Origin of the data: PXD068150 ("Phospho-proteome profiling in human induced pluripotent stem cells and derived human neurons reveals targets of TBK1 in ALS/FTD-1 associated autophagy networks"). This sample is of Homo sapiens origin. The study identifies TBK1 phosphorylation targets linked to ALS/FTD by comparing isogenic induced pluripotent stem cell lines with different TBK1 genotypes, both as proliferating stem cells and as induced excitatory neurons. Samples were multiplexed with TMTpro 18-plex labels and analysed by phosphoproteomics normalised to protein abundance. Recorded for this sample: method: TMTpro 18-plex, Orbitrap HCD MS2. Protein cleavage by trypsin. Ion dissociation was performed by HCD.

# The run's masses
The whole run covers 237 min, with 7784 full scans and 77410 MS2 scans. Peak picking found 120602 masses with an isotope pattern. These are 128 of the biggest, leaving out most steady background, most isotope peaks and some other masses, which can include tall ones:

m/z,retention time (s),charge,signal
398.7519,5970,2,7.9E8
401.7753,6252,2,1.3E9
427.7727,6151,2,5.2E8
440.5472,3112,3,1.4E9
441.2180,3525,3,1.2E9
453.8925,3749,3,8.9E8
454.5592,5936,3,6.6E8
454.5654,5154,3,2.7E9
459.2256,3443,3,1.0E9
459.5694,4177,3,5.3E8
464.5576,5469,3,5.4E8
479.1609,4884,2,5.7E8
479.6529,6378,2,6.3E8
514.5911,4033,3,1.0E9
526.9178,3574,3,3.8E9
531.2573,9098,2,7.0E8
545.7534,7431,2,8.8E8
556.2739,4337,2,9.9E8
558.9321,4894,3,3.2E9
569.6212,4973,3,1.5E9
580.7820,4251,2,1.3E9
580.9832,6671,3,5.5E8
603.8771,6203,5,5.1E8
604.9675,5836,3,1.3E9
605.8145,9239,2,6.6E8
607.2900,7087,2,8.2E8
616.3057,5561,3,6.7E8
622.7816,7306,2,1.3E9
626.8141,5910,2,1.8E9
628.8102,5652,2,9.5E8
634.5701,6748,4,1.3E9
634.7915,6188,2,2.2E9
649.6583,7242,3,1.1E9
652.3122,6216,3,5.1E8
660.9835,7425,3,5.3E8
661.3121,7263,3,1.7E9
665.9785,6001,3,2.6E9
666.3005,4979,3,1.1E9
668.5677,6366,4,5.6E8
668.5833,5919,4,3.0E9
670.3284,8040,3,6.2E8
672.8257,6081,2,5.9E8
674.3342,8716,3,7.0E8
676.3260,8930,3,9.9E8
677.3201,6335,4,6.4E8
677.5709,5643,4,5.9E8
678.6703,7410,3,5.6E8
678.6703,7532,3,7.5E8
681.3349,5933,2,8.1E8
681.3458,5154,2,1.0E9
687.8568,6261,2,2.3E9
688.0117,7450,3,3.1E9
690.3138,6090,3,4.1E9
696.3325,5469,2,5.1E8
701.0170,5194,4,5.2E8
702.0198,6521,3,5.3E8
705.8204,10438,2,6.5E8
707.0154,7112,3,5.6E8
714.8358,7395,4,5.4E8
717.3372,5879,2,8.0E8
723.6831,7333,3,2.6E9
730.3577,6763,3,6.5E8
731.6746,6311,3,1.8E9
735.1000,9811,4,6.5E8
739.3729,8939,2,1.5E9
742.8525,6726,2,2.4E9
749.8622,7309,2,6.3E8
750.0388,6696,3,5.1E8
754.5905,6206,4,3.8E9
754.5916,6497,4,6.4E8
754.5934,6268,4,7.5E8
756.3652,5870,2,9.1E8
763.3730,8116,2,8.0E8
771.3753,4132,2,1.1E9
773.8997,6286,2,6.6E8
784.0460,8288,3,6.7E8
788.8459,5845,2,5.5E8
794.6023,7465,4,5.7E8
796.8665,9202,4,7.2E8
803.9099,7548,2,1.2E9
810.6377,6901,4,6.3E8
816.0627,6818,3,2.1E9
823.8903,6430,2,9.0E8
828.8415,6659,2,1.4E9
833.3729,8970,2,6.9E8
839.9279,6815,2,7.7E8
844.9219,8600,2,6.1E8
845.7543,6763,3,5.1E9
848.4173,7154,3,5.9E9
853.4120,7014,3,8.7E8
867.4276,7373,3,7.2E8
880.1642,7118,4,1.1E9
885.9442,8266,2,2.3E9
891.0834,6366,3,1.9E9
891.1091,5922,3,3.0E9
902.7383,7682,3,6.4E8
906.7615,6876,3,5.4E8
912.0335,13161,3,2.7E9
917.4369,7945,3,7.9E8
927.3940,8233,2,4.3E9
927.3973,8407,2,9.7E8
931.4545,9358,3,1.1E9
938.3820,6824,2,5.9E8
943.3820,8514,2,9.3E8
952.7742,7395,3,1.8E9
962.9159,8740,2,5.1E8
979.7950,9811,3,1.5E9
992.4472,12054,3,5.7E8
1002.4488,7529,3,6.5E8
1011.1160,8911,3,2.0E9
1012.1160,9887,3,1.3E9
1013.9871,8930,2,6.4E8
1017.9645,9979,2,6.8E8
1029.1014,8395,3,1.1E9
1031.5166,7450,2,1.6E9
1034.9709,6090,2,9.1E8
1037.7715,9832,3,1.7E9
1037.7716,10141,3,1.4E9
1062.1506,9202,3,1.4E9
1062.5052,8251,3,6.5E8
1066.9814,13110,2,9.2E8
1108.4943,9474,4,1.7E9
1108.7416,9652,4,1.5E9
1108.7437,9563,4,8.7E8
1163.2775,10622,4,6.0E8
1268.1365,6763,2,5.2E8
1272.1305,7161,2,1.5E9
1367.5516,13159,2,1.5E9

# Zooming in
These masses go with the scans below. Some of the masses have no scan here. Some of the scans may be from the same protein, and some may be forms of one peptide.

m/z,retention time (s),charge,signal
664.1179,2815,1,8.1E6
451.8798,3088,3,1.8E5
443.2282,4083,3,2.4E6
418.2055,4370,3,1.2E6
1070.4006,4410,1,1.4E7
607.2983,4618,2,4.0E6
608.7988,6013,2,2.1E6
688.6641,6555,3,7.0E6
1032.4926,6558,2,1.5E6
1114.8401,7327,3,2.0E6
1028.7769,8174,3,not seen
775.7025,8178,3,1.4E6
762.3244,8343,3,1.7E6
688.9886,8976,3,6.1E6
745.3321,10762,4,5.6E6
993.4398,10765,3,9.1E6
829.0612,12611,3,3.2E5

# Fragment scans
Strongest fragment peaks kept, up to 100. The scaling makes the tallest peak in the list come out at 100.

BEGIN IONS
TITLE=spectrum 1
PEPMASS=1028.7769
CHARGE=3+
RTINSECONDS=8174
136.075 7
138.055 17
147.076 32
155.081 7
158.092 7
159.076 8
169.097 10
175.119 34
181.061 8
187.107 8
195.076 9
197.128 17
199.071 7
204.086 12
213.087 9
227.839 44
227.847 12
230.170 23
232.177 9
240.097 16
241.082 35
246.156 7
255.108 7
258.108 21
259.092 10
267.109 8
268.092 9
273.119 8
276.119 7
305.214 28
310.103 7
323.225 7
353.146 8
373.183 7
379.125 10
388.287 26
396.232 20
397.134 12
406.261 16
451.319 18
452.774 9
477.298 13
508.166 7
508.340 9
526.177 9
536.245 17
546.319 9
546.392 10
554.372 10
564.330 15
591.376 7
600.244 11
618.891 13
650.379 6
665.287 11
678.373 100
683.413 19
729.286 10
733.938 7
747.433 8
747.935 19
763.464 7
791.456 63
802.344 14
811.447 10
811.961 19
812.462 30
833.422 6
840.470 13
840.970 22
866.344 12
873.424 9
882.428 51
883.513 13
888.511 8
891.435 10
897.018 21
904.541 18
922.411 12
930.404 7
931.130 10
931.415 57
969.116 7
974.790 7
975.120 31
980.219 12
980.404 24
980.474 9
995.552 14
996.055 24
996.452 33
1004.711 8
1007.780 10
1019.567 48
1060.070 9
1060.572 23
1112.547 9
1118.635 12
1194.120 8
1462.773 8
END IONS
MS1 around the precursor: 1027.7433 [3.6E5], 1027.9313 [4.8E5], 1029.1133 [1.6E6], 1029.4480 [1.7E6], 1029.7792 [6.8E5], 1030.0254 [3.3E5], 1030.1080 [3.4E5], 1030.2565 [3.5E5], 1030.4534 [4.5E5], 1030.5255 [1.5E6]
Proposed peptide: [TMTpro]-TASNIIDVSAADS[Phospho]QGM[Oxidation]EQHEYM[Oxidation]DR 80% or [TMTpro]-TASNIIDVS[Phospho]AADSQGM[Oxidation]EQHEYM[Oxidation]DR 20%
The peaks do not settle the modification site.
From: Ragulator complex protein LAMTOR1 (LAMTOR1, Q6IAA8)
Peak labels, assuming the first:
| m/z | ion |
|---|---|
| 175.119 | y(1) |
| 600.244 | y(4) |
| 729.286 | y(5) |
| 866.344 | y(6) |
| 406.261 | b(1) |
| 477.298 | b(2) |
| 564.330 | b(3) |
| 678.373 | b(4) |
| 791.456 | b(5) |
| 904.541 | b(6) |
| 1019.567 | b(7) |
| 1118.635 | b(8) |
| 1462.773 | b(12) |
| 158.092 | y(1)-NH3 |
| 273.119 | y(2)-NH3 |
| 373.183 | y(3)-CH4SO |
| 536.245 | y(4)-CH4SO |
| 665.287 | y(5)-CH4SO |
| 802.344 | y(6)-CH4SO |
| 930.404 | y(7)-CH4SO |
| 546.319 | b(3)-H2O |
| 650.379 | a(4) |
| 763.464 | a(5) |
| 258.108 | internal-AAD |
| 136.075 | Imm-Y |
| 305.214 | whole tag |

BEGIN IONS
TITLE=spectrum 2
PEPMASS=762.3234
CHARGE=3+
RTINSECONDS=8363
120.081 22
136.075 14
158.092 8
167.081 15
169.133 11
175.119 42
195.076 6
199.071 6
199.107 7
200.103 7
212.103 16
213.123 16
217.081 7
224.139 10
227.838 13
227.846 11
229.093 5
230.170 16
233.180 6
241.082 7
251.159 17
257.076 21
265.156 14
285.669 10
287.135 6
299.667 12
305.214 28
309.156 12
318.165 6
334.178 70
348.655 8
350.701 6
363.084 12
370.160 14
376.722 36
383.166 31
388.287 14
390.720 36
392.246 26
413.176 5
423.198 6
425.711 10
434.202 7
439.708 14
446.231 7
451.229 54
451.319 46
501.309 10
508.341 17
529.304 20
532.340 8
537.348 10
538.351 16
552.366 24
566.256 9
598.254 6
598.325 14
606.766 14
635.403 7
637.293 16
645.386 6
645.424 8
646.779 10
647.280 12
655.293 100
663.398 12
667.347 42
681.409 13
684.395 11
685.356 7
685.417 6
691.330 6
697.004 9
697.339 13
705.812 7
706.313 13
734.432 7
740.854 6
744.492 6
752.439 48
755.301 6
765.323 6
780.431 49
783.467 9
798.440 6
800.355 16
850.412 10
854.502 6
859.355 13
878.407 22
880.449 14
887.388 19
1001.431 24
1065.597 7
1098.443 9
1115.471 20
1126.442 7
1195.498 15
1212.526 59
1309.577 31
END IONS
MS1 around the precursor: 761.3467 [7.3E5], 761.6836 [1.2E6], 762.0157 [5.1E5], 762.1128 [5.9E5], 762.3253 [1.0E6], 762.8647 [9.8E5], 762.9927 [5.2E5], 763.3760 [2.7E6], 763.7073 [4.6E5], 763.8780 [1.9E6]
Proposed peptide: [TMTpro]-SHS[Phospho]S[Phospho]LPPNNSYADFER 99%
From: Death-associated protein kinase 3 (DAPK3, O43293)
Peak labels:
| m/z | ion |
|---|---|
| 175.119 | y(1) |
| 451.229 | y(3) |
| 566.256 | y(4) |
| 637.293 | y(5) |
| 800.355 | y(6) |
| 887.388 | y(7) |
| 1001.431 | y(8) |
| 1115.471 | y(9) |
| 1212.526 | y(10) |
| 606.766 | y(10) 2+ |
| 1309.577 | y(11) |
| 655.293 | y(11) 2+ |
| 392.246 | b(1) |
| 529.304 | b(2) |
| 265.156 | b(2) 2+ |
| 348.655 | b(3) 2+ |
| 158.092 | y(1)-NH3 |
| 287.135 | y(2)-NH3 |
| 434.202 | y(3)-NH3 |
| 1098.443 | y(9)-NH3 |
| 1195.498 | y(10)-NH3 |
| 598.254 | y(10)-NH3 2+ |
| 646.779 | y(11)-NH3 2+ |
| 598.325 | b(3)-H3PO4 |
| 299.667 | b(3)-H3PO4 2+ |
| 765.323 | b(4)-H3PO4 |
| 383.166 | b(4)-H3PO4 2+ |
| 878.407 | b(5)-H3PO4 |
| 439.708 | b(5)-H3PO4 2+ |
| 501.309 | a(2) |
| 212.103 | internal-PN |
| 229.093 | internal-NN |
| 309.156 | internal-PPN |
| 413.176 | internal-PNNS |
| 423.198 | internal-PPNN |
| 647.280 | internal-PNNSYA |
| 120.081 | Imm-F |
| 136.075 | Imm-Y |
| 305.214 | whole tag |

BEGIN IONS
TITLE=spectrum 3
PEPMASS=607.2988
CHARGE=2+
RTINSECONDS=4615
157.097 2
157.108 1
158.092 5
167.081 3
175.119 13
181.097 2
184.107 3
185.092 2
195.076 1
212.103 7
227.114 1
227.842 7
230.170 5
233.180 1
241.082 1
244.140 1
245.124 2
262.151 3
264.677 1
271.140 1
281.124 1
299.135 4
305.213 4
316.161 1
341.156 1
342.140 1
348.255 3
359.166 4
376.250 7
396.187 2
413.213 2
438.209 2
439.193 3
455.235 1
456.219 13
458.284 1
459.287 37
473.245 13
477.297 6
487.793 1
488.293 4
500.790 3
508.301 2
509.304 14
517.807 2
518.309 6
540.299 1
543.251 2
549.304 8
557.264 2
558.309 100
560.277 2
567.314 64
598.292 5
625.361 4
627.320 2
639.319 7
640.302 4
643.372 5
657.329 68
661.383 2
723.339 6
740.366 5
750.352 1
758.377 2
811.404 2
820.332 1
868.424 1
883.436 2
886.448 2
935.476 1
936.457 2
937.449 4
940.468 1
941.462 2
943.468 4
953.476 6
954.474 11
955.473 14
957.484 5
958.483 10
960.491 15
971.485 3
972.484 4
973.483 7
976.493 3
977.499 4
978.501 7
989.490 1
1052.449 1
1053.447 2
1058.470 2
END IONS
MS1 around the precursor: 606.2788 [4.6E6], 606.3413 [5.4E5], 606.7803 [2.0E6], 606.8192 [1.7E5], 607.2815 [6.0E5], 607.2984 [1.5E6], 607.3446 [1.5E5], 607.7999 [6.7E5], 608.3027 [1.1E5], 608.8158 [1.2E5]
Proposed peptide: [TMTpro]-AT[Phospho]PSPNSR 99%
From: Pericentrin (PCNT, O95613)
Peak labels:
| m/z | ion |
|---|---|
| 175.119 | y(1) |
| 262.151 | y(2) |
| 473.245 | y(4) |
| 560.277 | y(5) |
| 657.329 | y(6) |
| 376.250 | b(1) |
| 557.264 | b(2) |
| 157.108 | y(1)-H2O |
| 158.092 | y(1)-NH3 |
| 244.140 | y(2)-H2O |
| 245.124 | y(2)-NH3 |
| 359.166 | y(3)-NH3 |
| 455.235 | y(4)-H2O |
| 456.219 | y(4)-NH3 |
| 543.251 | y(5)-NH3 |
| 639.319 | y(6)-H2O |
| 640.302 | y(6)-NH3 |
| 740.366 | y(7)-H3PO4 |
| 820.332 | y(7)-H2O |
| 459.287 | b(2)-H3PO4 |
| 643.372 | b(4)-H3PO4 |
| 723.339 | b(4)-H2O |
| 348.255 | a(1) |
| 558.309 | precursor-H3PO4 2+ |
| 598.292 | precursor-H2O 2+ |
| 157.097 | internal-PS-CO |
| 167.081 | internal-PS-H2O |
| 184.107 | internal-PN-CO |
| 185.092 | internal-PS |
| 212.103 | internal-PN |
| 281.124 | internal-SPN-H2O |
| 299.135 | internal-SPN |
| 396.187 | internal-PSPN |
| 305.213 | whole tag |

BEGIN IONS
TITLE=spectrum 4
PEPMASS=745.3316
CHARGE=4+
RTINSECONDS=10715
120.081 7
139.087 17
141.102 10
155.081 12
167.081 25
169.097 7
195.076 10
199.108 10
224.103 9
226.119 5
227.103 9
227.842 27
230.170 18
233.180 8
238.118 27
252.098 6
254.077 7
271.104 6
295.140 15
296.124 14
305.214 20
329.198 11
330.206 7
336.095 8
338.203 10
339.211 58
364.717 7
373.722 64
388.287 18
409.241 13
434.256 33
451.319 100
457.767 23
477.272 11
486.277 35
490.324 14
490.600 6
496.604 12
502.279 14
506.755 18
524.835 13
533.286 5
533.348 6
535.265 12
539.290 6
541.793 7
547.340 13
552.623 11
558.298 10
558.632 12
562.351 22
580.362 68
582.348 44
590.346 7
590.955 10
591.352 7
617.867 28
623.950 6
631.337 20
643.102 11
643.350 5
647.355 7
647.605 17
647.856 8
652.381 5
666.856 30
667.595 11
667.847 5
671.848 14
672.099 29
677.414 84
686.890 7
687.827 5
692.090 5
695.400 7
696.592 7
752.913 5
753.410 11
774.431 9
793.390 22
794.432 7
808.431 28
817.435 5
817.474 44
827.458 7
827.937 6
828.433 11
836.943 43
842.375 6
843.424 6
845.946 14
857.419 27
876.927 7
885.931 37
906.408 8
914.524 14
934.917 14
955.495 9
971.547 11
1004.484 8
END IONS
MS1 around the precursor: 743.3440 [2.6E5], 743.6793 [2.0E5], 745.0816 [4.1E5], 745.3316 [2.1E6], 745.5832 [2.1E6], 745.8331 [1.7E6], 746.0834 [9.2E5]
Proposed peptide: [TMTpro]-ELK[TMTpro]S[Phospho]DAS[Phospho]S[Phospho]DQGPAS[Phospho]PEK[TMTpro] 99%
From: Bridge-like lipid transfer protein family member 3A (BLTP3A, Q6BDS2)
Peak labels:
| m/z | ion |
|---|---|
| 451.319 | y(1) |
| 580.362 | y(2) |
| 677.414 | y(3) |
| 339.211 | y(3) 2+ |
| 506.755 | y(6) 2+ |
| 535.265 | y(7) 2+ |
| 434.256 | b(1) |
| 547.340 | b(2) |
| 490.324 | b(3) 2+ |
| 631.337 | b(5) 2+ |
| 666.856 | b(6) 2+ |
| 562.351 | y(2)-H2O |
| 330.206 | y(3)-H2O 2+ |
| 373.722 | y(4)-H3PO4 2+ |
| 817.474 | y(5)-H3PO4 |
| 409.241 | y(5)-H3PO4 2+ |
| 914.524 | y(6)-H3PO4 |
| 457.767 | y(6)-H3PO4 2+ |
| 971.547 | y(7)-H3PO4 |
| 486.277 | y(7)-H3PO4 2+ |
| 524.835 | b(4)-H3PO4 2+ |
| 582.348 | b(5)-H3PO4 2+ |
| 617.867 | b(6)-H3PO4 2+ |
| 842.375 | b(9)-H3PO4 2+ |
| 906.408 | b(10)-H3PO4 2+ |
| 934.917 | b(11)-H3PO4 2+ |
| 141.102 | internal-PA-CO |
| 155.081 | internal-GP |
| 169.097 | internal-PA |
| 199.108 | internal-PE-CO |
| 226.119 | internal-GPA |
| 227.103 | internal-PE |
| 336.095 | internal-PAS[Phospho] |
| 305.214 | whole tag |

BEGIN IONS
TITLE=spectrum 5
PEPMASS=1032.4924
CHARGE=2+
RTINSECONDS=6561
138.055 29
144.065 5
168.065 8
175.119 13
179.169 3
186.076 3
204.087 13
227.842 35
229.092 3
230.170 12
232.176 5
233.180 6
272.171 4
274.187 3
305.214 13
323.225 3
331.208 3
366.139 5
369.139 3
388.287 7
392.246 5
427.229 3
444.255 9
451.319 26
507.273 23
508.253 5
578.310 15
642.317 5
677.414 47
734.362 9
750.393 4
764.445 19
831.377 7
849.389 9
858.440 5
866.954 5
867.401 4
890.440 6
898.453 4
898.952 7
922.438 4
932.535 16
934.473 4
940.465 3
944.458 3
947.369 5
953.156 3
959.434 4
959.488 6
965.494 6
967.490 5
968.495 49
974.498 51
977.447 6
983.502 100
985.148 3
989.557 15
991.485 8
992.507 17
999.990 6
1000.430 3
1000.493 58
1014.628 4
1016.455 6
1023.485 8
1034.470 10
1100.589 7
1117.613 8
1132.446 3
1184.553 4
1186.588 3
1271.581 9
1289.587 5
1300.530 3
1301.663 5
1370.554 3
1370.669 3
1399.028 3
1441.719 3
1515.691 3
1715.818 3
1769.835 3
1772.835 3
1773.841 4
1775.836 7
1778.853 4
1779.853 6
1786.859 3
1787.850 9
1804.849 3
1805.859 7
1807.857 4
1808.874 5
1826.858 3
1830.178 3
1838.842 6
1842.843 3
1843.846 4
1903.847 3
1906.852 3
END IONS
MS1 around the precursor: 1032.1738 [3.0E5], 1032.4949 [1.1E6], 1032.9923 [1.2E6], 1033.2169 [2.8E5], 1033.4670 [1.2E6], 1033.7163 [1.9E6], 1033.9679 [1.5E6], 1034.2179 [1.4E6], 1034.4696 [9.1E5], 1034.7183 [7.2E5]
Proposed peptide: [TMTpro]-SDASS[Phospho]DQGPASPEK[TMTpro] 70% or [TMTpro]-SDAS[Phospho]SDQGPASPEK[TMTpro] 30%
The peaks do not settle the modification site.
From: Bridge-like lipid transfer protein family member 3A (BLTP3A, Q6BDS2)
Peak labels, assuming the first:
| m/z | ion |
|---|---|
| 451.319 | y(1) |
| 677.414 | y(3) |
| 764.445 | y(4) |
| 932.535 | y(6) |
| 989.557 | y(7) |
| 1117.613 | y(8) |
| 392.246 | b(1) |
| 507.273 | b(2) |
| 578.310 | b(3) |
| 947.369 | b(6) |
| 1132.446 | b(8) |
| 1300.530 | b(10) |
| 1100.589 | y(8)-NH3 |
| 1301.663 | y(10)-H3PO4 |
| 734.362 | b(5)-H3PO4 |
| 849.389 | b(6)-H3PO4 |
| 977.447 | b(7)-H3PO4 |
| 1034.470 | b(8)-H3PO4 |
| 1289.587 | b(11)-H3PO4 |
| 1515.691 | b(13)-H3PO4 |
| 983.502 | precursor-H3PO4 2+ |
| 1023.485 | precursor-H2O 2+ |
| 305.214 | whole tag |

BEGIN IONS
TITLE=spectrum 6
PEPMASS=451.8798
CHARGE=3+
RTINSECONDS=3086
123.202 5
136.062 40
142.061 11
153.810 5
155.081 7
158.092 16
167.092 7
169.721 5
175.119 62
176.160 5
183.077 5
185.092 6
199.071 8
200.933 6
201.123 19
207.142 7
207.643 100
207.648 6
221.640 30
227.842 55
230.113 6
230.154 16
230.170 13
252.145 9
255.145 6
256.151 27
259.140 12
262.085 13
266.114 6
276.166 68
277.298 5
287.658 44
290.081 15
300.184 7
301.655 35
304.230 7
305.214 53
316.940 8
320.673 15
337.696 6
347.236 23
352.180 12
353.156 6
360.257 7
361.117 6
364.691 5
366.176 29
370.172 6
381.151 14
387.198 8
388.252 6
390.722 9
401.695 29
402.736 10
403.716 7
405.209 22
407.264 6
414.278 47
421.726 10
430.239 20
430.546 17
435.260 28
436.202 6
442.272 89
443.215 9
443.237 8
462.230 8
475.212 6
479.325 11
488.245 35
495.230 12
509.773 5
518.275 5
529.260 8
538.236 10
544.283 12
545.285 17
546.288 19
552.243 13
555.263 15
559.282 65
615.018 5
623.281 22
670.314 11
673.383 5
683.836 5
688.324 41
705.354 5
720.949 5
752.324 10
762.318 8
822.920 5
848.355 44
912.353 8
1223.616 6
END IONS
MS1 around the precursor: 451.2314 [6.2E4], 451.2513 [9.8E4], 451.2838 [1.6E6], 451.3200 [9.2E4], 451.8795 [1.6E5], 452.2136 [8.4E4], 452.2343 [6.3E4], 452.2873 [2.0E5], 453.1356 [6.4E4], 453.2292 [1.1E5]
Proposed peptide: [TMTpro]-HC[Carbamidomethyl]EAM[Oxidation]ETR 99%
From: Bridge-like lipid transfer protein family member 3A (BLTP3A, Q6BDS2)
Peak labels:
| m/z | ion |
|---|---|
| 175.119 | y(1) |
| 276.166 | y(2) |
| 405.209 | y(3) |
| 552.243 | y(4) |
| 623.281 | y(5) |
| 752.324 | y(6) |
| 912.353 | y(7) |
| 442.272 | b(1) |
| 221.640 | b(1) 2+ |
| 301.655 | b(2) 2+ |
| 366.176 | b(3) 2+ |
| 401.695 | b(4) 2+ |
| 475.212 | b(5) 2+ |
| 158.092 | y(1)-NH3 |
| 259.140 | y(2)-NH3 |
| 387.198 | y(3)-H2O |
| 488.245 | y(4)-CH4SO |
| 559.282 | y(5)-CH4SO |
| 688.324 | y(6)-CH4SO |
| 848.355 | y(7)-CH4SO |
| 414.278 | a(1) |
| 430.546 | precursor-CH4SO 3+ |
| 361.117 | internal-C[Carbamidomethyl]EA |
| 305.214 | whole tag |

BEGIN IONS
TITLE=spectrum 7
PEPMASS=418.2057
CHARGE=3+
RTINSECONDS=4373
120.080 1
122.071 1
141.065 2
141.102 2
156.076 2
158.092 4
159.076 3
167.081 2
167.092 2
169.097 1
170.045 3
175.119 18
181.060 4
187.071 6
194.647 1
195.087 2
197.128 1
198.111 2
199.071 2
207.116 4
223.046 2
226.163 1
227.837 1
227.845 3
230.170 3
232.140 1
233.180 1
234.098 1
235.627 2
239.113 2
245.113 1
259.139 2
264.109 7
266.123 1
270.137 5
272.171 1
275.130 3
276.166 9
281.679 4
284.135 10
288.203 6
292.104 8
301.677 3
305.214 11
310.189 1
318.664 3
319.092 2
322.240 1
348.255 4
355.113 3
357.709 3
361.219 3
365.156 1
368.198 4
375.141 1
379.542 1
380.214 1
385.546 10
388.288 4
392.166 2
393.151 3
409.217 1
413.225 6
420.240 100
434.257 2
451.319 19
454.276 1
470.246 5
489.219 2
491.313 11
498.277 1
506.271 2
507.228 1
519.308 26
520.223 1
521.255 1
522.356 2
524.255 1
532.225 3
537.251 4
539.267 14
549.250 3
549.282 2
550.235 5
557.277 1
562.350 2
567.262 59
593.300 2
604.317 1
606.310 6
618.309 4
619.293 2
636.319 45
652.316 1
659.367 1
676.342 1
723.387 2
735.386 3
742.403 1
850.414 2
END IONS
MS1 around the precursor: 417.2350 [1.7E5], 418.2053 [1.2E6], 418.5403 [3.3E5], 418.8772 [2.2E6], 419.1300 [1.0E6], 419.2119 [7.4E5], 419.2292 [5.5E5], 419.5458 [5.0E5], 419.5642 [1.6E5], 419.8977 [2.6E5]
Proposed peptide: [TMTpro]-DVPS[Phospho]GHTR 99%
From: Pericentrin (PCNT, O95613)
Peak labels:
| m/z | ion |
|---|---|
| 175.119 | y(1) |
| 276.166 | y(2) |
| 413.225 | y(3) |
| 207.116 | y(3) 2+ |
| 470.246 | y(4) |
| 235.627 | y(4) 2+ |
| 420.240 | b(1) |
| 519.308 | b(2) |
| 489.219 | b(6) 2+ |
| 158.092 | y(1)-NH3 |
| 259.139 | y(2)-NH3 |
| 198.111 | y(3)-H2O 2+ |
| 539.267 | y(5)-H3PO4 |
| 270.137 | y(5)-H3PO4 2+ |
| 636.319 | y(6)-H3PO4 |
| 318.664 | y(6)-H3PO4 2+ |
| 735.386 | y(7)-H3PO4 |
| 368.198 | y(7)-H3PO4 2+ |
| 742.403 | b(5)-H3PO4 |
| 491.313 | a(2) |
| 385.546 | precursor-H3PO4 3+ |
| 167.092 | internal-GH-CO |
| 195.087 | internal-GH |
| 197.128 | internal-VP |
| 239.113 | internal-HT |
| 305.214 | whole tag |

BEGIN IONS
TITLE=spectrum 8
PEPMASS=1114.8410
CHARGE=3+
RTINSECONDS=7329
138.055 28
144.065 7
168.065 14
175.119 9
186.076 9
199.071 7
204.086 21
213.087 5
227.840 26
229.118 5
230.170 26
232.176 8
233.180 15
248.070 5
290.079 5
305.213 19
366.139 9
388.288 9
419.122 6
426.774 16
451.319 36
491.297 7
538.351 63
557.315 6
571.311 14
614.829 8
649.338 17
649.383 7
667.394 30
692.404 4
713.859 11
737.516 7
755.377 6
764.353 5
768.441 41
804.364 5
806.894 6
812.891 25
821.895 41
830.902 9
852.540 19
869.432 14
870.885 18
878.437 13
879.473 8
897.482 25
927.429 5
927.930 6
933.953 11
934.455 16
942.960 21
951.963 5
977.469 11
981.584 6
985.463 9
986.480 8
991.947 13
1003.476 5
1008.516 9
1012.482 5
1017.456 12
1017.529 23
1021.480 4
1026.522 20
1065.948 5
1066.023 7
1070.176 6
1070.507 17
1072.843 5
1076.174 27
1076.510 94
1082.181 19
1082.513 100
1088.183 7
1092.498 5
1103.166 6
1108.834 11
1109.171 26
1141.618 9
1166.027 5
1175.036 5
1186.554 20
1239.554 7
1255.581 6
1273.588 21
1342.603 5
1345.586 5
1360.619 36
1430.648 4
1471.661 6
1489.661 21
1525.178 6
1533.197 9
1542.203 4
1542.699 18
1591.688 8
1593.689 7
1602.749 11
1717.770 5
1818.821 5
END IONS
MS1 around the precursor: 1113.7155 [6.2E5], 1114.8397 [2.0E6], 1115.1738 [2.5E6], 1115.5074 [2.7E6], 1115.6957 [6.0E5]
Proposed peptide: [TMTpro]-K[TMTpro]DEC[Carbamidomethyl]SS[Phospho]ETDLESSC[Carbamidomethyl]EETESK[TMTpro] 90% or [TMTpro]-K[TMTpro]DEC[Carbamidomethyl]S[Phospho]SETDLESSC[Carbamidomethyl]EETESK[TMTpro] 10%
The peaks do not settle the modification site.
From: Zinc finger protein Rlf (RLF, Q13129)
Peak labels, assuming the first:
| m/z | ion |
|---|---|
| 451.319 | y(1) |
| 538.351 | y(2) |
| 667.394 | y(3) |
| 768.441 | y(4) |
| 897.482 | y(5) |
| 1026.522 | y(6) |
| 1186.554 | y(7) |
| 1273.588 | y(8) |
| 1360.619 | y(9) |
| 1489.661 | y(10) |
| 1602.749 | y(11) |
| 1717.770 | y(12) |
| 1818.821 | y(13) |
| 737.516 | b(1) |
| 852.540 | b(2) |
| 426.774 | b(2) 2+ |
| 981.584 | b(3) |
| 491.297 | b(3) 2+ |
| 1141.618 | b(4) |
| 571.311 | b(4) 2+ |
| 614.829 | b(5) 2+ |
| 870.885 | b(9) 2+ |
| 927.429 | b(10) 2+ |
| 991.947 | b(11) 2+ |
| 649.383 | y(3)-H2O |
| 879.473 | y(5)-H2O |
| 1008.516 | y(6)-H2O |
| 1255.581 | y(8)-H2O |
| 1342.603 | y(9)-H2O |
| 1471.661 | y(10)-H2O |
| 649.338 | b(6)-H3PO4 2+ |
| 713.859 | b(7)-H3PO4 2+ |
| 804.364 | b(8)-H2O 2+ |
| 821.895 | b(9)-H3PO4 2+ |
| 878.437 | b(10)-H3PO4 2+ |
| 942.960 | b(11)-H3PO4 2+ |
| 986.480 | b(12)-H3PO4 2+ |
| 1082.181 | precursor-H3PO4 3+ |
| 1108.834 | precursor-H2O 3+ |
| 1109.171 | precursor-NH3 3+ |
| 229.118 | internal-DL |
| 248.070 | internal-C[Carbamidomethyl]S |
| 290.079 | internal-EC[Carbamidomethyl] |
| 419.122 | internal-C[Carbamidomethyl]EE |
| 305.213 | whole tag |
| 927.930 | b(10) 2+ 13C |

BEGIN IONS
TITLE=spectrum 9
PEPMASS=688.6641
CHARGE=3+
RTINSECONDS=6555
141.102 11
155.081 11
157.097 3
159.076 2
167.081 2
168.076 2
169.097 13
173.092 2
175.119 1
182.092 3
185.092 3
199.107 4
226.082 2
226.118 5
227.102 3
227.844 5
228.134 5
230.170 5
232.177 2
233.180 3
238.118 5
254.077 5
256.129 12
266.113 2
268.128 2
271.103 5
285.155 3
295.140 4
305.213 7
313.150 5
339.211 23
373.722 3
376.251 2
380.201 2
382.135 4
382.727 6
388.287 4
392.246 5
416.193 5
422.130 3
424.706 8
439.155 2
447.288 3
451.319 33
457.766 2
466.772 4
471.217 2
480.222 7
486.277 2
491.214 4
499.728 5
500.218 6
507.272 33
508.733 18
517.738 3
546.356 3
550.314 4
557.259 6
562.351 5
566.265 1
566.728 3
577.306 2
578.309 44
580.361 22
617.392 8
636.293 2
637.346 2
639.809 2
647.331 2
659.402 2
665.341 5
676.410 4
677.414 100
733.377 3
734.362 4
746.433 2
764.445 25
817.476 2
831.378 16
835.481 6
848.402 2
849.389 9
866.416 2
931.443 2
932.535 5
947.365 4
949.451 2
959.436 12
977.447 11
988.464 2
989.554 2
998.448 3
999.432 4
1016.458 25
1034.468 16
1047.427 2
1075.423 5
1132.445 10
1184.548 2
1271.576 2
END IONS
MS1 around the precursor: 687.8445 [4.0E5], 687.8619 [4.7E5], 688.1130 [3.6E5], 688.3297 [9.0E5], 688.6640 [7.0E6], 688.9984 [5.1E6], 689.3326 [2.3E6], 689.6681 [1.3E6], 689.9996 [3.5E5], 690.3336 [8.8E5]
Compared with scan 4, this peptide measures about 914.33 Da lighter. Recurring here: that scan's y(1), y(2), y(3) and y(3) 2+.
Proposed peptide: [TMTpro]-SDASS[Phospho]DQGPASPEK[TMTpro] 98%
From: Bridge-like lipid transfer protein family member 3A (BLTP3A, Q6BDS2)
Peak labels:
| m/z | ion |
|---|---|
| 451.319 | y(1) |
| 580.361 | y(2) |
| 677.414 | y(3) |
| 339.211 | y(3) 2+ |
| 764.445 | y(4) |
| 382.727 | y(4) 2+ |
| 835.481 | y(5) |
| 932.535 | y(6) |
| 466.772 | y(6) 2+ |
| 989.554 | y(7) |
| 392.246 | b(1) |
| 507.272 | b(2) |
| 578.309 | b(3) |
| 665.341 | b(4) |
| 947.365 | b(6) |
| 1075.423 | b(7) |
| 1132.445 | b(8) |
| 562.351 | y(2)-H2O |
| 659.402 | y(3)-H2O |
| 746.433 | y(4)-H2O |
| 373.722 | y(4)-H2O 2+ |
| 817.476 | y(5)-H2O |
| 457.766 | y(6)-H2O 2+ |
| 486.277 | y(7)-H2O 2+ |
| 647.331 | b(4)-H2O |
| 734.362 | b(5)-H3PO4 |
| 849.389 | b(6)-H3PO4 |
| 977.447 | b(7)-H3PO4 |
| 1034.468 | b(8)-H3PO4 |
| 550.314 | a(3) |
| 637.346 | a(4) |
| 1047.427 | a(7) |
| 141.102 | internal-PA-CO |
| 155.081 | internal-GP |
| 157.097 | internal-SP-CO |
| 159.076 | internal-AS |
| 167.081 | internal-SP-H2O |
| 169.097 | internal-PA |
| 185.092 | internal-SP |
| 199.107 | internal-PE-CO |
| 226.118 | internal-GPA |
| 227.102 | internal-PE |
| 238.118 | internal-PAS-H2O |
| 256.129 | internal-PAS |
| 313.150 | internal-GPAS |
| 305.213 | whole tag |

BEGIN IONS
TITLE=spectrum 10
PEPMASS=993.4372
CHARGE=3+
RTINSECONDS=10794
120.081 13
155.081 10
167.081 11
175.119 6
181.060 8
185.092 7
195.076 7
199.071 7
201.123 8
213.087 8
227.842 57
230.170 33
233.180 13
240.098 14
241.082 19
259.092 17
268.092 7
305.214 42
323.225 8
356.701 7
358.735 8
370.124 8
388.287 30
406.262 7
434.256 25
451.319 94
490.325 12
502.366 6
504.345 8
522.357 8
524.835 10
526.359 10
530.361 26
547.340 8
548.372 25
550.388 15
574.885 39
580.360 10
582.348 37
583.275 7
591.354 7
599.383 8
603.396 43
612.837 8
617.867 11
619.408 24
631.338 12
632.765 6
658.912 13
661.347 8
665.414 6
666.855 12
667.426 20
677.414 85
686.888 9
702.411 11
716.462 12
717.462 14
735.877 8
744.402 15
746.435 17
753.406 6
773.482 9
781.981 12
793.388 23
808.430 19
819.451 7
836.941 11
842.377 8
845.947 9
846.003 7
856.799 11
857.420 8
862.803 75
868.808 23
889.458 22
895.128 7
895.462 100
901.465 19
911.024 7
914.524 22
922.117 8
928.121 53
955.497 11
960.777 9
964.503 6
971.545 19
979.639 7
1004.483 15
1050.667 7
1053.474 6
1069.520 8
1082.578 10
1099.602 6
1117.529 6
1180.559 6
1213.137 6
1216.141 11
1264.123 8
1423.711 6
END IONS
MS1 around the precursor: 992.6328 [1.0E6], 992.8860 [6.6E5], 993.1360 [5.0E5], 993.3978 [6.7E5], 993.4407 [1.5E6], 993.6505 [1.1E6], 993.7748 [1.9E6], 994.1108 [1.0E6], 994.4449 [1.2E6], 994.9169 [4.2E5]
The same neutral mass as scan 4, at another charge. Recurring here: scan 4's b(1), b(2), b(3) 2+, b(5) 2+, b(6) 2+, y(1), y(2) and y(3).
Proposed peptide: [TMTpro]-ELK[TMTpro]S[Phospho]DAS[Phospho]S[Phospho]DQGPAS[Phospho]PEK[TMTpro] 99%
From: Bridge-like lipid transfer protein family member 3A (BLTP3A, Q6BDS2)
Peak labels:
| m/z | ion |
|---|---|
| 451.319 | y(1) |
| 580.360 | y(2) |
| 677.414 | y(3) |
| 1069.520 | y(7) |
| 434.256 | b(1) |
| 547.340 | b(2) |
| 979.639 | b(3) |
| 490.325 | b(3) 2+ |
| 631.338 | b(5) 2+ |
| 666.855 | b(6) 2+ |
| 746.435 | y(4)-H3PO4 |
| 914.524 | y(6)-H3PO4 |
| 971.545 | y(7)-H3PO4 |
| 1099.602 | y(8)-H3PO4 |
| 1180.559 | y(8)-NH3 |
| 524.835 | b(4)-H3PO4 2+ |
| 582.348 | b(5)-H3PO4 2+ |
| 617.867 | b(6)-H3PO4 2+ |
| 842.377 | b(9)-H3PO4 2+ |
| 406.262 | a(1) |
| 960.777 | precursor-H3PO4 3+ |
| 305.214 | whole tag |

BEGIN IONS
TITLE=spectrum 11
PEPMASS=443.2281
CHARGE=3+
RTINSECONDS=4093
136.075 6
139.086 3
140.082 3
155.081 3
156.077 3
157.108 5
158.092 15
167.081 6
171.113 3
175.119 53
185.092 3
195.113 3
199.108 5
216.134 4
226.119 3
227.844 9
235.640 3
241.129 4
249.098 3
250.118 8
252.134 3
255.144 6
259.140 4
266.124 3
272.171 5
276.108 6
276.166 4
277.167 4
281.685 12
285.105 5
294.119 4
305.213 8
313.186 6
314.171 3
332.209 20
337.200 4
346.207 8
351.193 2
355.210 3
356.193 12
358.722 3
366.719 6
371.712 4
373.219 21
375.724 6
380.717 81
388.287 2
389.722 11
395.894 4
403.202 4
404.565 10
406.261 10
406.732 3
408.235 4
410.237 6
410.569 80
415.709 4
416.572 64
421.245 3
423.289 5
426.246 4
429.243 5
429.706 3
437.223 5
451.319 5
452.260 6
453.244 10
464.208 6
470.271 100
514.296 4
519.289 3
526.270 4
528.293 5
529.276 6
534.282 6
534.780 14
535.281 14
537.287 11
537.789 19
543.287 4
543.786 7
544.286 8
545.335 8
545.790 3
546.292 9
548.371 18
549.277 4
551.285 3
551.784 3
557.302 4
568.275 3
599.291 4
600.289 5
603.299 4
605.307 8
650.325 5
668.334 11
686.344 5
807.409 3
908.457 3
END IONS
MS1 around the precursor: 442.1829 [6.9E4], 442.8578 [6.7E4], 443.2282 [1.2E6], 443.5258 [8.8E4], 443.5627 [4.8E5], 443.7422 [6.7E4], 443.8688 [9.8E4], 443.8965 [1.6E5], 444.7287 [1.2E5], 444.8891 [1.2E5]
Proposed peptide: [TMTpro]-TRES[Phospho]PPTR 98%
From: Pericentrin (PCNT, O95613)
Peak labels:
| m/z | ion |
|---|---|
| 175.119 | y(1) |
| 276.166 | y(2) |
| 373.219 | y(3) |
| 470.271 | y(4) |
| 235.640 | y(4) 2+ |
| 406.261 | b(1) |
| 281.685 | b(2) 2+ |
| 346.207 | b(3) 2+ |
| 429.706 | b(4) 2+ |
| 157.108 | y(1)-H2O |
| 158.092 | y(1)-NH3 |
| 259.140 | y(2)-NH3 |
| 355.210 | y(3)-H2O |
| 356.193 | y(3)-NH3 |
| 452.260 | y(4)-H2O |
| 453.244 | y(4)-NH3 |
| 668.334 | y(6)-H3PO4 |
| 545.335 | b(2)-NH3 |
| 337.200 | b(3)-H2O 2+ |
| 380.717 | b(4)-H3PO4 2+ |
| 429.243 | b(5)-H3PO4 2+ |
| 528.293 | b(7)-H3PO4 2+ |
| 568.275 | b(7)-H2O 2+ |
| 410.569 | precursor-H3PO4 3+ |
| 437.223 | precursor-H2O 3+ |
| 171.113 | internal-PT-CO |
| 195.113 | internal-PP |
| 199.108 | internal-PT |
| 305.213 | whole tag |

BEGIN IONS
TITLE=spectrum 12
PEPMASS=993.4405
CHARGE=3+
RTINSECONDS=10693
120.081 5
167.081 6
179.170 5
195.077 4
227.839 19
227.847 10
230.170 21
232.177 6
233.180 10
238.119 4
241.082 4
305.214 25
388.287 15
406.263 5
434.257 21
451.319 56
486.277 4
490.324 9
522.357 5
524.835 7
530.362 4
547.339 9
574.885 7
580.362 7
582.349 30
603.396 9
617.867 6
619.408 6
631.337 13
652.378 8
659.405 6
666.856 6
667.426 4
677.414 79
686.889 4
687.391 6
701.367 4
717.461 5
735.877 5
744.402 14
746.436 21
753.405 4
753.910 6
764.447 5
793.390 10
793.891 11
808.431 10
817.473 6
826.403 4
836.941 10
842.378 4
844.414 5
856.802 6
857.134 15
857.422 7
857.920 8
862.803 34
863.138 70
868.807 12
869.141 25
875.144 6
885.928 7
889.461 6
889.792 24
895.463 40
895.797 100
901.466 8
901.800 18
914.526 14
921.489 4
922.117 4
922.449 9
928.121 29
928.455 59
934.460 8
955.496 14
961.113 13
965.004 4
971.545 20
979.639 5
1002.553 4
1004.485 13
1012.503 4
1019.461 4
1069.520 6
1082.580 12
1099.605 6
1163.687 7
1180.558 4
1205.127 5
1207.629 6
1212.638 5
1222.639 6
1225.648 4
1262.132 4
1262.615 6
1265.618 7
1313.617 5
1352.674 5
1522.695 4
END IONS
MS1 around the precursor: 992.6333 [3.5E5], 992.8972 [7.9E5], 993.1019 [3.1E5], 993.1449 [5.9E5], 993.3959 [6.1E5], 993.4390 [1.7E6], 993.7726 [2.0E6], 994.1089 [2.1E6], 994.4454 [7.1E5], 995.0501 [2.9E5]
The same neutral mass as scan 4, in a different charge state and at about the same time. Recurring here: scan 4's b(1), b(2), b(3) 2+, b(5) 2+, b(6) 2+, y(1), y(2) and y(3).
Proposed peptide: [TMTpro]-ELK[TMTpro]S[Phospho]DAS[Phospho]S[Phospho]DQGPAS[Phospho]PEK[TMTpro] 99%
From: Bridge-like lipid transfer protein family member 3A (BLTP3A, Q6BDS2)
Peak labels:
| m/z | ion |
|---|---|
| 451.319 | y(1) |
| 580.362 | y(2) |
| 677.414 | y(3) |
| 844.414 | y(4) |
| 1012.503 | y(6) |
| 1069.520 | y(7) |
| 434.257 | b(1) |
| 547.339 | b(2) |
| 979.639 | b(3) |
| 490.324 | b(3) 2+ |
| 631.337 | b(5) 2+ |
| 666.856 | b(6) 2+ |
| 659.405 | y(3)-H2O |
| 746.436 | y(4)-H3PO4 |
| 826.403 | y(4)-H2O |
| 817.473 | y(5)-H3PO4 |
| 914.526 | y(6)-H3PO4 |
| 971.545 | y(7)-H3PO4 |
| 486.277 | y(7)-H3PO4 2+ |
| 1099.605 | y(8)-H3PO4 |
| 1180.558 | y(8)-NH3 |
| 524.835 | b(4)-H3PO4 2+ |
| 1163.687 | b(5)-H3PO4 |
| 582.349 | b(5)-H3PO4 2+ |
| 617.867 | b(6)-H3PO4 2+ |
| 701.367 | b(7)-H3PO4 2+ |
| 842.378 | b(9)-H3PO4 2+ |
| 406.263 | a(1) |
| 305.214 | whole tag |

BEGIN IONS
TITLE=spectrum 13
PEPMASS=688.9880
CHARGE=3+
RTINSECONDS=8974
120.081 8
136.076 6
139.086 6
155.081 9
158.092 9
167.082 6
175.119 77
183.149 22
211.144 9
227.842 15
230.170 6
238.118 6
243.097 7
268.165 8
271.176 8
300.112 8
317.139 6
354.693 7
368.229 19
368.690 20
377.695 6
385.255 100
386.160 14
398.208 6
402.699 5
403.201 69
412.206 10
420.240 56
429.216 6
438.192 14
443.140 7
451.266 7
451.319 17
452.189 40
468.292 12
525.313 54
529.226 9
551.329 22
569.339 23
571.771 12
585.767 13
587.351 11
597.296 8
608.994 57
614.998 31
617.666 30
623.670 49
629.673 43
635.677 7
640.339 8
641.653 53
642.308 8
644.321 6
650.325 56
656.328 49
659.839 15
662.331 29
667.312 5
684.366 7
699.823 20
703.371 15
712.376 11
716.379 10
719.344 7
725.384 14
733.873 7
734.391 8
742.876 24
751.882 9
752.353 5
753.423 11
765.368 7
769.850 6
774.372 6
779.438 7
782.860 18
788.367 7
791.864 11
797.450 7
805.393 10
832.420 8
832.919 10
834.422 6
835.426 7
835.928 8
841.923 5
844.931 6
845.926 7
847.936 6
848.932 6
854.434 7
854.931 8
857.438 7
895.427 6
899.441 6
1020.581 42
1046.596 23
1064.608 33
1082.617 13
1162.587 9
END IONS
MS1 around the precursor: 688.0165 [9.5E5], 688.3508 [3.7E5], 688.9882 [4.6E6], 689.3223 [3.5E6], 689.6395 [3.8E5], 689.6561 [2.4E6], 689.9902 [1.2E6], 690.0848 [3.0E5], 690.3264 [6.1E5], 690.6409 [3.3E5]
Proposed peptide: [TMTpro]-DC[Carbamidomethyl]RS[Phospho]PGLLDTT[Phospho]PIR 90% or [TMTpro]-DC[Carbamidomethyl]RS[Phospho]PGLLDT[Phospho]TPIR 5%
The peaks do not settle the modification site.
From: Structure-specific endonuclease subunit SLX4 (SLX4, Q8IY92)
Peak labels, assuming the first:
| m/z | ion |
|---|---|
| 175.119 | y(1) |
| 385.255 | y(3) |
| 667.312 | y(5) |
| 895.427 | y(7) |
| 1162.587 | y(10) |
| 420.240 | b(1) |
| 368.690 | b(3) 2+ |
| 452.189 | b(4) 2+ |
| 529.226 | b(6) 2+ |
| 585.767 | b(7) 2+ |
| 642.308 | b(8) 2+ |
| 699.823 | b(9) 2+ |
| 158.092 | y(1)-NH3 |
| 271.176 | y(2)-NH3 |
| 368.229 | y(3)-NH3 |
| 468.292 | y(4)-H3PO4 |
| 569.339 | y(5)-H3PO4 |
| 684.366 | y(6)-H3PO4 |
| 797.450 | y(7)-H3PO4 |
| 1064.608 | y(10)-H3PO4 |
| 774.372 | y(13)-H3PO4 2+ |
| 719.344 | b(3)-NH3 |
| 805.393 | b(4)-H3PO4 |
| 403.201 | b(4)-H3PO4 2+ |
| 791.864 | b(11)-H3PO4 2+ |
| 656.328 | precursor-H3PO4 3+ |
| 268.165 | internal-PGL |

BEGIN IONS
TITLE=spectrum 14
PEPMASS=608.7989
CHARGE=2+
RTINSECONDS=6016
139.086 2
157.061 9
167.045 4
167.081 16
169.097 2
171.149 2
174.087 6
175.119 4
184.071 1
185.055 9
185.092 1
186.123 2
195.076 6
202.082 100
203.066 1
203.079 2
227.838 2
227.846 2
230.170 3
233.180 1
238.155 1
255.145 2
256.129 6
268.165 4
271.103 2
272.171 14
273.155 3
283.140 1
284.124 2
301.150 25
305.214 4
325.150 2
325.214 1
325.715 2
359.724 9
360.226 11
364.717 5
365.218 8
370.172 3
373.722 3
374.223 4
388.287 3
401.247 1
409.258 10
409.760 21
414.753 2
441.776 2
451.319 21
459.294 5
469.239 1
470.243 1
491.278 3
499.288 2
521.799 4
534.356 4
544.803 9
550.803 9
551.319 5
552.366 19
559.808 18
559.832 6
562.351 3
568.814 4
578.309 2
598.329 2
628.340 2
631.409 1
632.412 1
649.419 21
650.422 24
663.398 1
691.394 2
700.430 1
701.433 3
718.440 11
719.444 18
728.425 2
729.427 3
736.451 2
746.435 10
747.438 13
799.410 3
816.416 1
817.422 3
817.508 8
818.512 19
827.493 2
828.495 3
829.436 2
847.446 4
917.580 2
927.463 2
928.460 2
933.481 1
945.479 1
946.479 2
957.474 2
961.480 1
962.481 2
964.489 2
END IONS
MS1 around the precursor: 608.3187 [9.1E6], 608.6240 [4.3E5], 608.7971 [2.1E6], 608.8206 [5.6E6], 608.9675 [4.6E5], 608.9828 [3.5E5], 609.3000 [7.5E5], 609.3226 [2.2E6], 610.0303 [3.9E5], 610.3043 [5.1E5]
Proposed peptide: [TMTpro]-ADSLSS[Phospho]PR 60% or [TMTpro]-ADSLS[Phospho]SPR 5%
The peaks do not settle the modification site.
From: Bridge-like lipid transfer protein family member 3A (BLTP3A, Q6BDS2), if the peptide is right
Peak labels, assuming the first:
| m/z | ion |
|---|---|
| 175.119 | y(1) |
| 272.171 | y(2) |
| 491.278 | b(2) |
| 578.309 | b(3) |
| 691.394 | b(4) |
| 255.145 | y(2)-NH3 |
| 628.340 | y(6)-H3PO4 |
| 847.446 | b(6)-H3PO4 |
| 663.398 | a(4) |
| 559.808 | precursor-H3PO4 2+ |
| 305.214 | whole tag |

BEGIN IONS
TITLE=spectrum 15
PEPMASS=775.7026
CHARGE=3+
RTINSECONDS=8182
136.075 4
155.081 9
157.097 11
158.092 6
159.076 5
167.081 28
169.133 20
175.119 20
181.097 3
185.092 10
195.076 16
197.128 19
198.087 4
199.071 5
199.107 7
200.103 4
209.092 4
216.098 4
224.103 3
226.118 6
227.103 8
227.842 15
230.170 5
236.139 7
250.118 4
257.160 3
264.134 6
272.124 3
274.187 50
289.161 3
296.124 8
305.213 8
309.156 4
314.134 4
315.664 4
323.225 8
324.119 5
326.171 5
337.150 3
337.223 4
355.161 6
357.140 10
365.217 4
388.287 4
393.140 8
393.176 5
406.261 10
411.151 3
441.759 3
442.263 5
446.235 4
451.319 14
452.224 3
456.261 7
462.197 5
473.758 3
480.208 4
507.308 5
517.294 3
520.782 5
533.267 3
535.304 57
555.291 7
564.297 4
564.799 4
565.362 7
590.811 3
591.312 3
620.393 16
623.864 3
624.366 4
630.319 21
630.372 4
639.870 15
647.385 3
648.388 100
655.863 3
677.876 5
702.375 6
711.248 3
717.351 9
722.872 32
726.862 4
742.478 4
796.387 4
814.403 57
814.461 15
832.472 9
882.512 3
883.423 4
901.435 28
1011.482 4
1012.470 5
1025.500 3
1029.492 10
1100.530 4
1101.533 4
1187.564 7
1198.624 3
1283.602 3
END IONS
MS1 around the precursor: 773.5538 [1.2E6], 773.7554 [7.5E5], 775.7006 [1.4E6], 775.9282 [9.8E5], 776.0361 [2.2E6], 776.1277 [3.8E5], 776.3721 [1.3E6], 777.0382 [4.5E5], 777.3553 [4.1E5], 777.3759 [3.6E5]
Proposed peptide: [TMTpro]-TELPS[Phospho]PESAQSPSPSGDVR 99%
From: Microtubule-associated serine/threonine-protein kinase 4 (MAST4, O15021)
Peak labels:
| m/z | ion |
|---|---|
| 175.119 | y(1) |
| 274.187 | y(2) |
| 446.235 | y(4) |
| 533.267 | y(5) |
| 630.319 | y(6) |
| 315.664 | y(6) 2+ |
| 717.351 | y(7) |
| 814.403 | y(8) |
| 901.435 | y(9) |
| 1029.492 | y(10) |
| 1100.530 | y(11) |
| 1187.564 | y(12) |
| 406.261 | b(1) |
| 535.304 | b(2) |
| 648.388 | b(3) |
| 158.092 | y(1)-NH3 |
| 257.160 | y(2)-NH3 |
| 796.387 | y(8)-H2O |
| 883.423 | y(9)-H2O |
| 1011.482 | y(10)-H2O |
| 1012.470 | y(10)-NH3 |
| 517.294 | b(2)-H2O |
| 630.372 | b(3)-H2O |
| 814.461 | b(5)-H3PO4 |
| 1198.624 | b(9)-H3PO4 |
| 507.308 | a(2) |
| 620.393 | a(3) |
| 157.097 | internal-SP-CO |
| 159.076 | internal-SA |
| 167.081 | internal-SP-H2O |
| 185.092 | internal-SP |
| 198.087 | internal-QS-H2O |
| 199.107 | internal-PE-CO |
| 200.103 | internal-AQ |
| 209.092 | internal-PE-H2O |
| 216.098 | internal-QS |
| 227.103 | internal-PE |
| 272.124 | internal-SPS |
| 296.124 | internal-PES-H2O |
| 314.134 | internal-PES |
| 357.140 | internal-PSGD |
| 305.213 | whole tag |
| 1101.533 | y(11) 13C |

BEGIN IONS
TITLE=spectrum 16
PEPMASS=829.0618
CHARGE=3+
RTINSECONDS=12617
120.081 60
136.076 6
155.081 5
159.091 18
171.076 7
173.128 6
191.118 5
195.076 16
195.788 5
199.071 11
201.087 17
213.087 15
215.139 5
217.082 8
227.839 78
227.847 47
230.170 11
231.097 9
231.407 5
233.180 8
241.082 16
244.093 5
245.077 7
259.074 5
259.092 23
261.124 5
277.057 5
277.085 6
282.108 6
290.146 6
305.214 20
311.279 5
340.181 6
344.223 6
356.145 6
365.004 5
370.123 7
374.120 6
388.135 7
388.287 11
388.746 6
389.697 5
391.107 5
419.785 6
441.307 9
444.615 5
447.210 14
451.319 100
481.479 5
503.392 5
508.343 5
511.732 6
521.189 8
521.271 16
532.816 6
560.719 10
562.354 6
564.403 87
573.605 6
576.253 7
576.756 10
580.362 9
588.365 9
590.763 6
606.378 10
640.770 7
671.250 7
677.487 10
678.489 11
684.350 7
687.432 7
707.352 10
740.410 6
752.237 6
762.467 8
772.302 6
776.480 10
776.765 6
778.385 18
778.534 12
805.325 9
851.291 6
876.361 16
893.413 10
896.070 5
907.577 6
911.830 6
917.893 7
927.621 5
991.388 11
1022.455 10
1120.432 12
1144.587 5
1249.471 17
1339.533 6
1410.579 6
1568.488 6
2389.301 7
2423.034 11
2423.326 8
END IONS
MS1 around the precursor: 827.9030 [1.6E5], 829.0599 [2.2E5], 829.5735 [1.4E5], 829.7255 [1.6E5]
Proposed peptide: [TMTpro]-S[Phospho]M[Oxidation]WADEEEEAETLLK[TMTpro] 99%
From: Structure-specific endonuclease subunit SLX4 (SLX4, Q8IY92)
Peak labels:
| m/z | ion |
|---|---|
| 451.319 | y(1) |
| 564.403 | y(2) |
| 677.487 | y(3) |
| 778.534 | y(4) |
| 907.577 | y(5) |
| 805.325 | b(3) |
| 876.361 | b(4) |
| 991.388 | b(5) |
| 1120.432 | b(6) |
| 1249.471 | b(7) |
| 521.271 | b(2)-H3PO4 |
| 707.352 | b(3)-H3PO4 |
| 778.385 | b(4)-H3PO4 |
| 893.413 | b(5)-H3PO4 |
| 1022.455 | b(6)-H3PO4 |
| 370.123 | internal-EEE-H2O |
| 374.120 | internal-DEE |
| 388.135 | internal-EEE |
| 159.091 | Imm-W |
| 305.214 | whole tag |

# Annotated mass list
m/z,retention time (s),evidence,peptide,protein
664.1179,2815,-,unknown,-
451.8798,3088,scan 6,[TMTpro]-HC[Carbamidomethyl]EAM[Oxidation]ETR,BLTP3A
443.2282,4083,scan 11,[TMTpro]-TRES[Phospho]PPTR,PCNT
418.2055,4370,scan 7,[TMTpro]-DVPS[Phospho]GHTR,PCNT
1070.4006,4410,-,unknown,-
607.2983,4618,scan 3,[TMTpro]-AT[Phospho]PSPNSR,PCNT
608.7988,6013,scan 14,[TMTpro]-ADSLSS[Phospho]PR (uncertain),"BLTP3A, if the peptide is right"
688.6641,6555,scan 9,[TMTpro]-SDASS[Phospho]DQGPASPEK[TMTpro],BLTP3A
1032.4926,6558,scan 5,[TMTpro]-SDASS[Phospho]DQGPASPEK[TMTpro] (site uncertain),BLTP3A
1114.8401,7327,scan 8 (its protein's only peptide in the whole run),[TMTpro]-K[TMTpro]DEC[Carbamidomethyl]SS[Phospho]ETDLESSC[Carbamidomethyl]EETESK[TMTpro] (site uncertain),RLF (rests on one peptide)
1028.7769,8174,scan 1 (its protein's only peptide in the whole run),[TMTpro]-TASNIIDVSAADS[Phospho]QGM[Oxidation]EQHEYM[Oxidation]DR (site uncertain),LAMTOR1 (rests on one peptide)
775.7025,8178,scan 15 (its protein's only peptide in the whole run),[TMTpro]-TELPS[Phospho]PESAQSPSPSGDVR,MAST4 (rests on one peptide)
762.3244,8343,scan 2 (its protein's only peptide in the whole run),[TMTpro]-SHS[Phospho]S[Phospho]LPPNNSYADFER,DAPK3 (rests on one peptide)
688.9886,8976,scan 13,[TMTpro]-DC[Carbamidomethyl]RS[Phospho]PGLLDTT[Phospho]PIR (site uncertain),SLX4
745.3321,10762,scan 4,[TMTpro]-ELK[TMTpro]S[Phospho]DAS[Phospho]S[Phospho]DQGPAS[Phospho]PEK[TMTpro],BLTP3A
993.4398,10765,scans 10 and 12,[TMTpro]-ELK[TMTpro]S[Phospho]DAS[Phospho]S[Phospho]DQGPAS[Phospho]PEK[TMTpro],BLTP3A
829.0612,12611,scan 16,[TMTpro]-S[Phospho]M[Oxidation]WADEEEEAETLLK[TMTpro],SLX4

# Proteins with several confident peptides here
- Scans 3, 7 and 11: 3 peptides of Pericentrin (PCNT, O95613). These scans cover residues 3246-3261 and 3281-3288 of its 3336 residues.
- Scans 4, 5, 6, 9, 10 and 12: 3 peptides of Bridge-like lipid transfer protein family member 3A (BLTP3A, Q6BDS2). These scans cover residues 383-390 and 915-931 of its 1440 residues. Scan 14 may belong here too.
- Scans 13 and 16: 2 peptides of Structure-specific endonuclease subunit SLX4 (SLX4, Q8IY92). These scans cover residues 821-835 and 1466-1479 of its 1834 residues.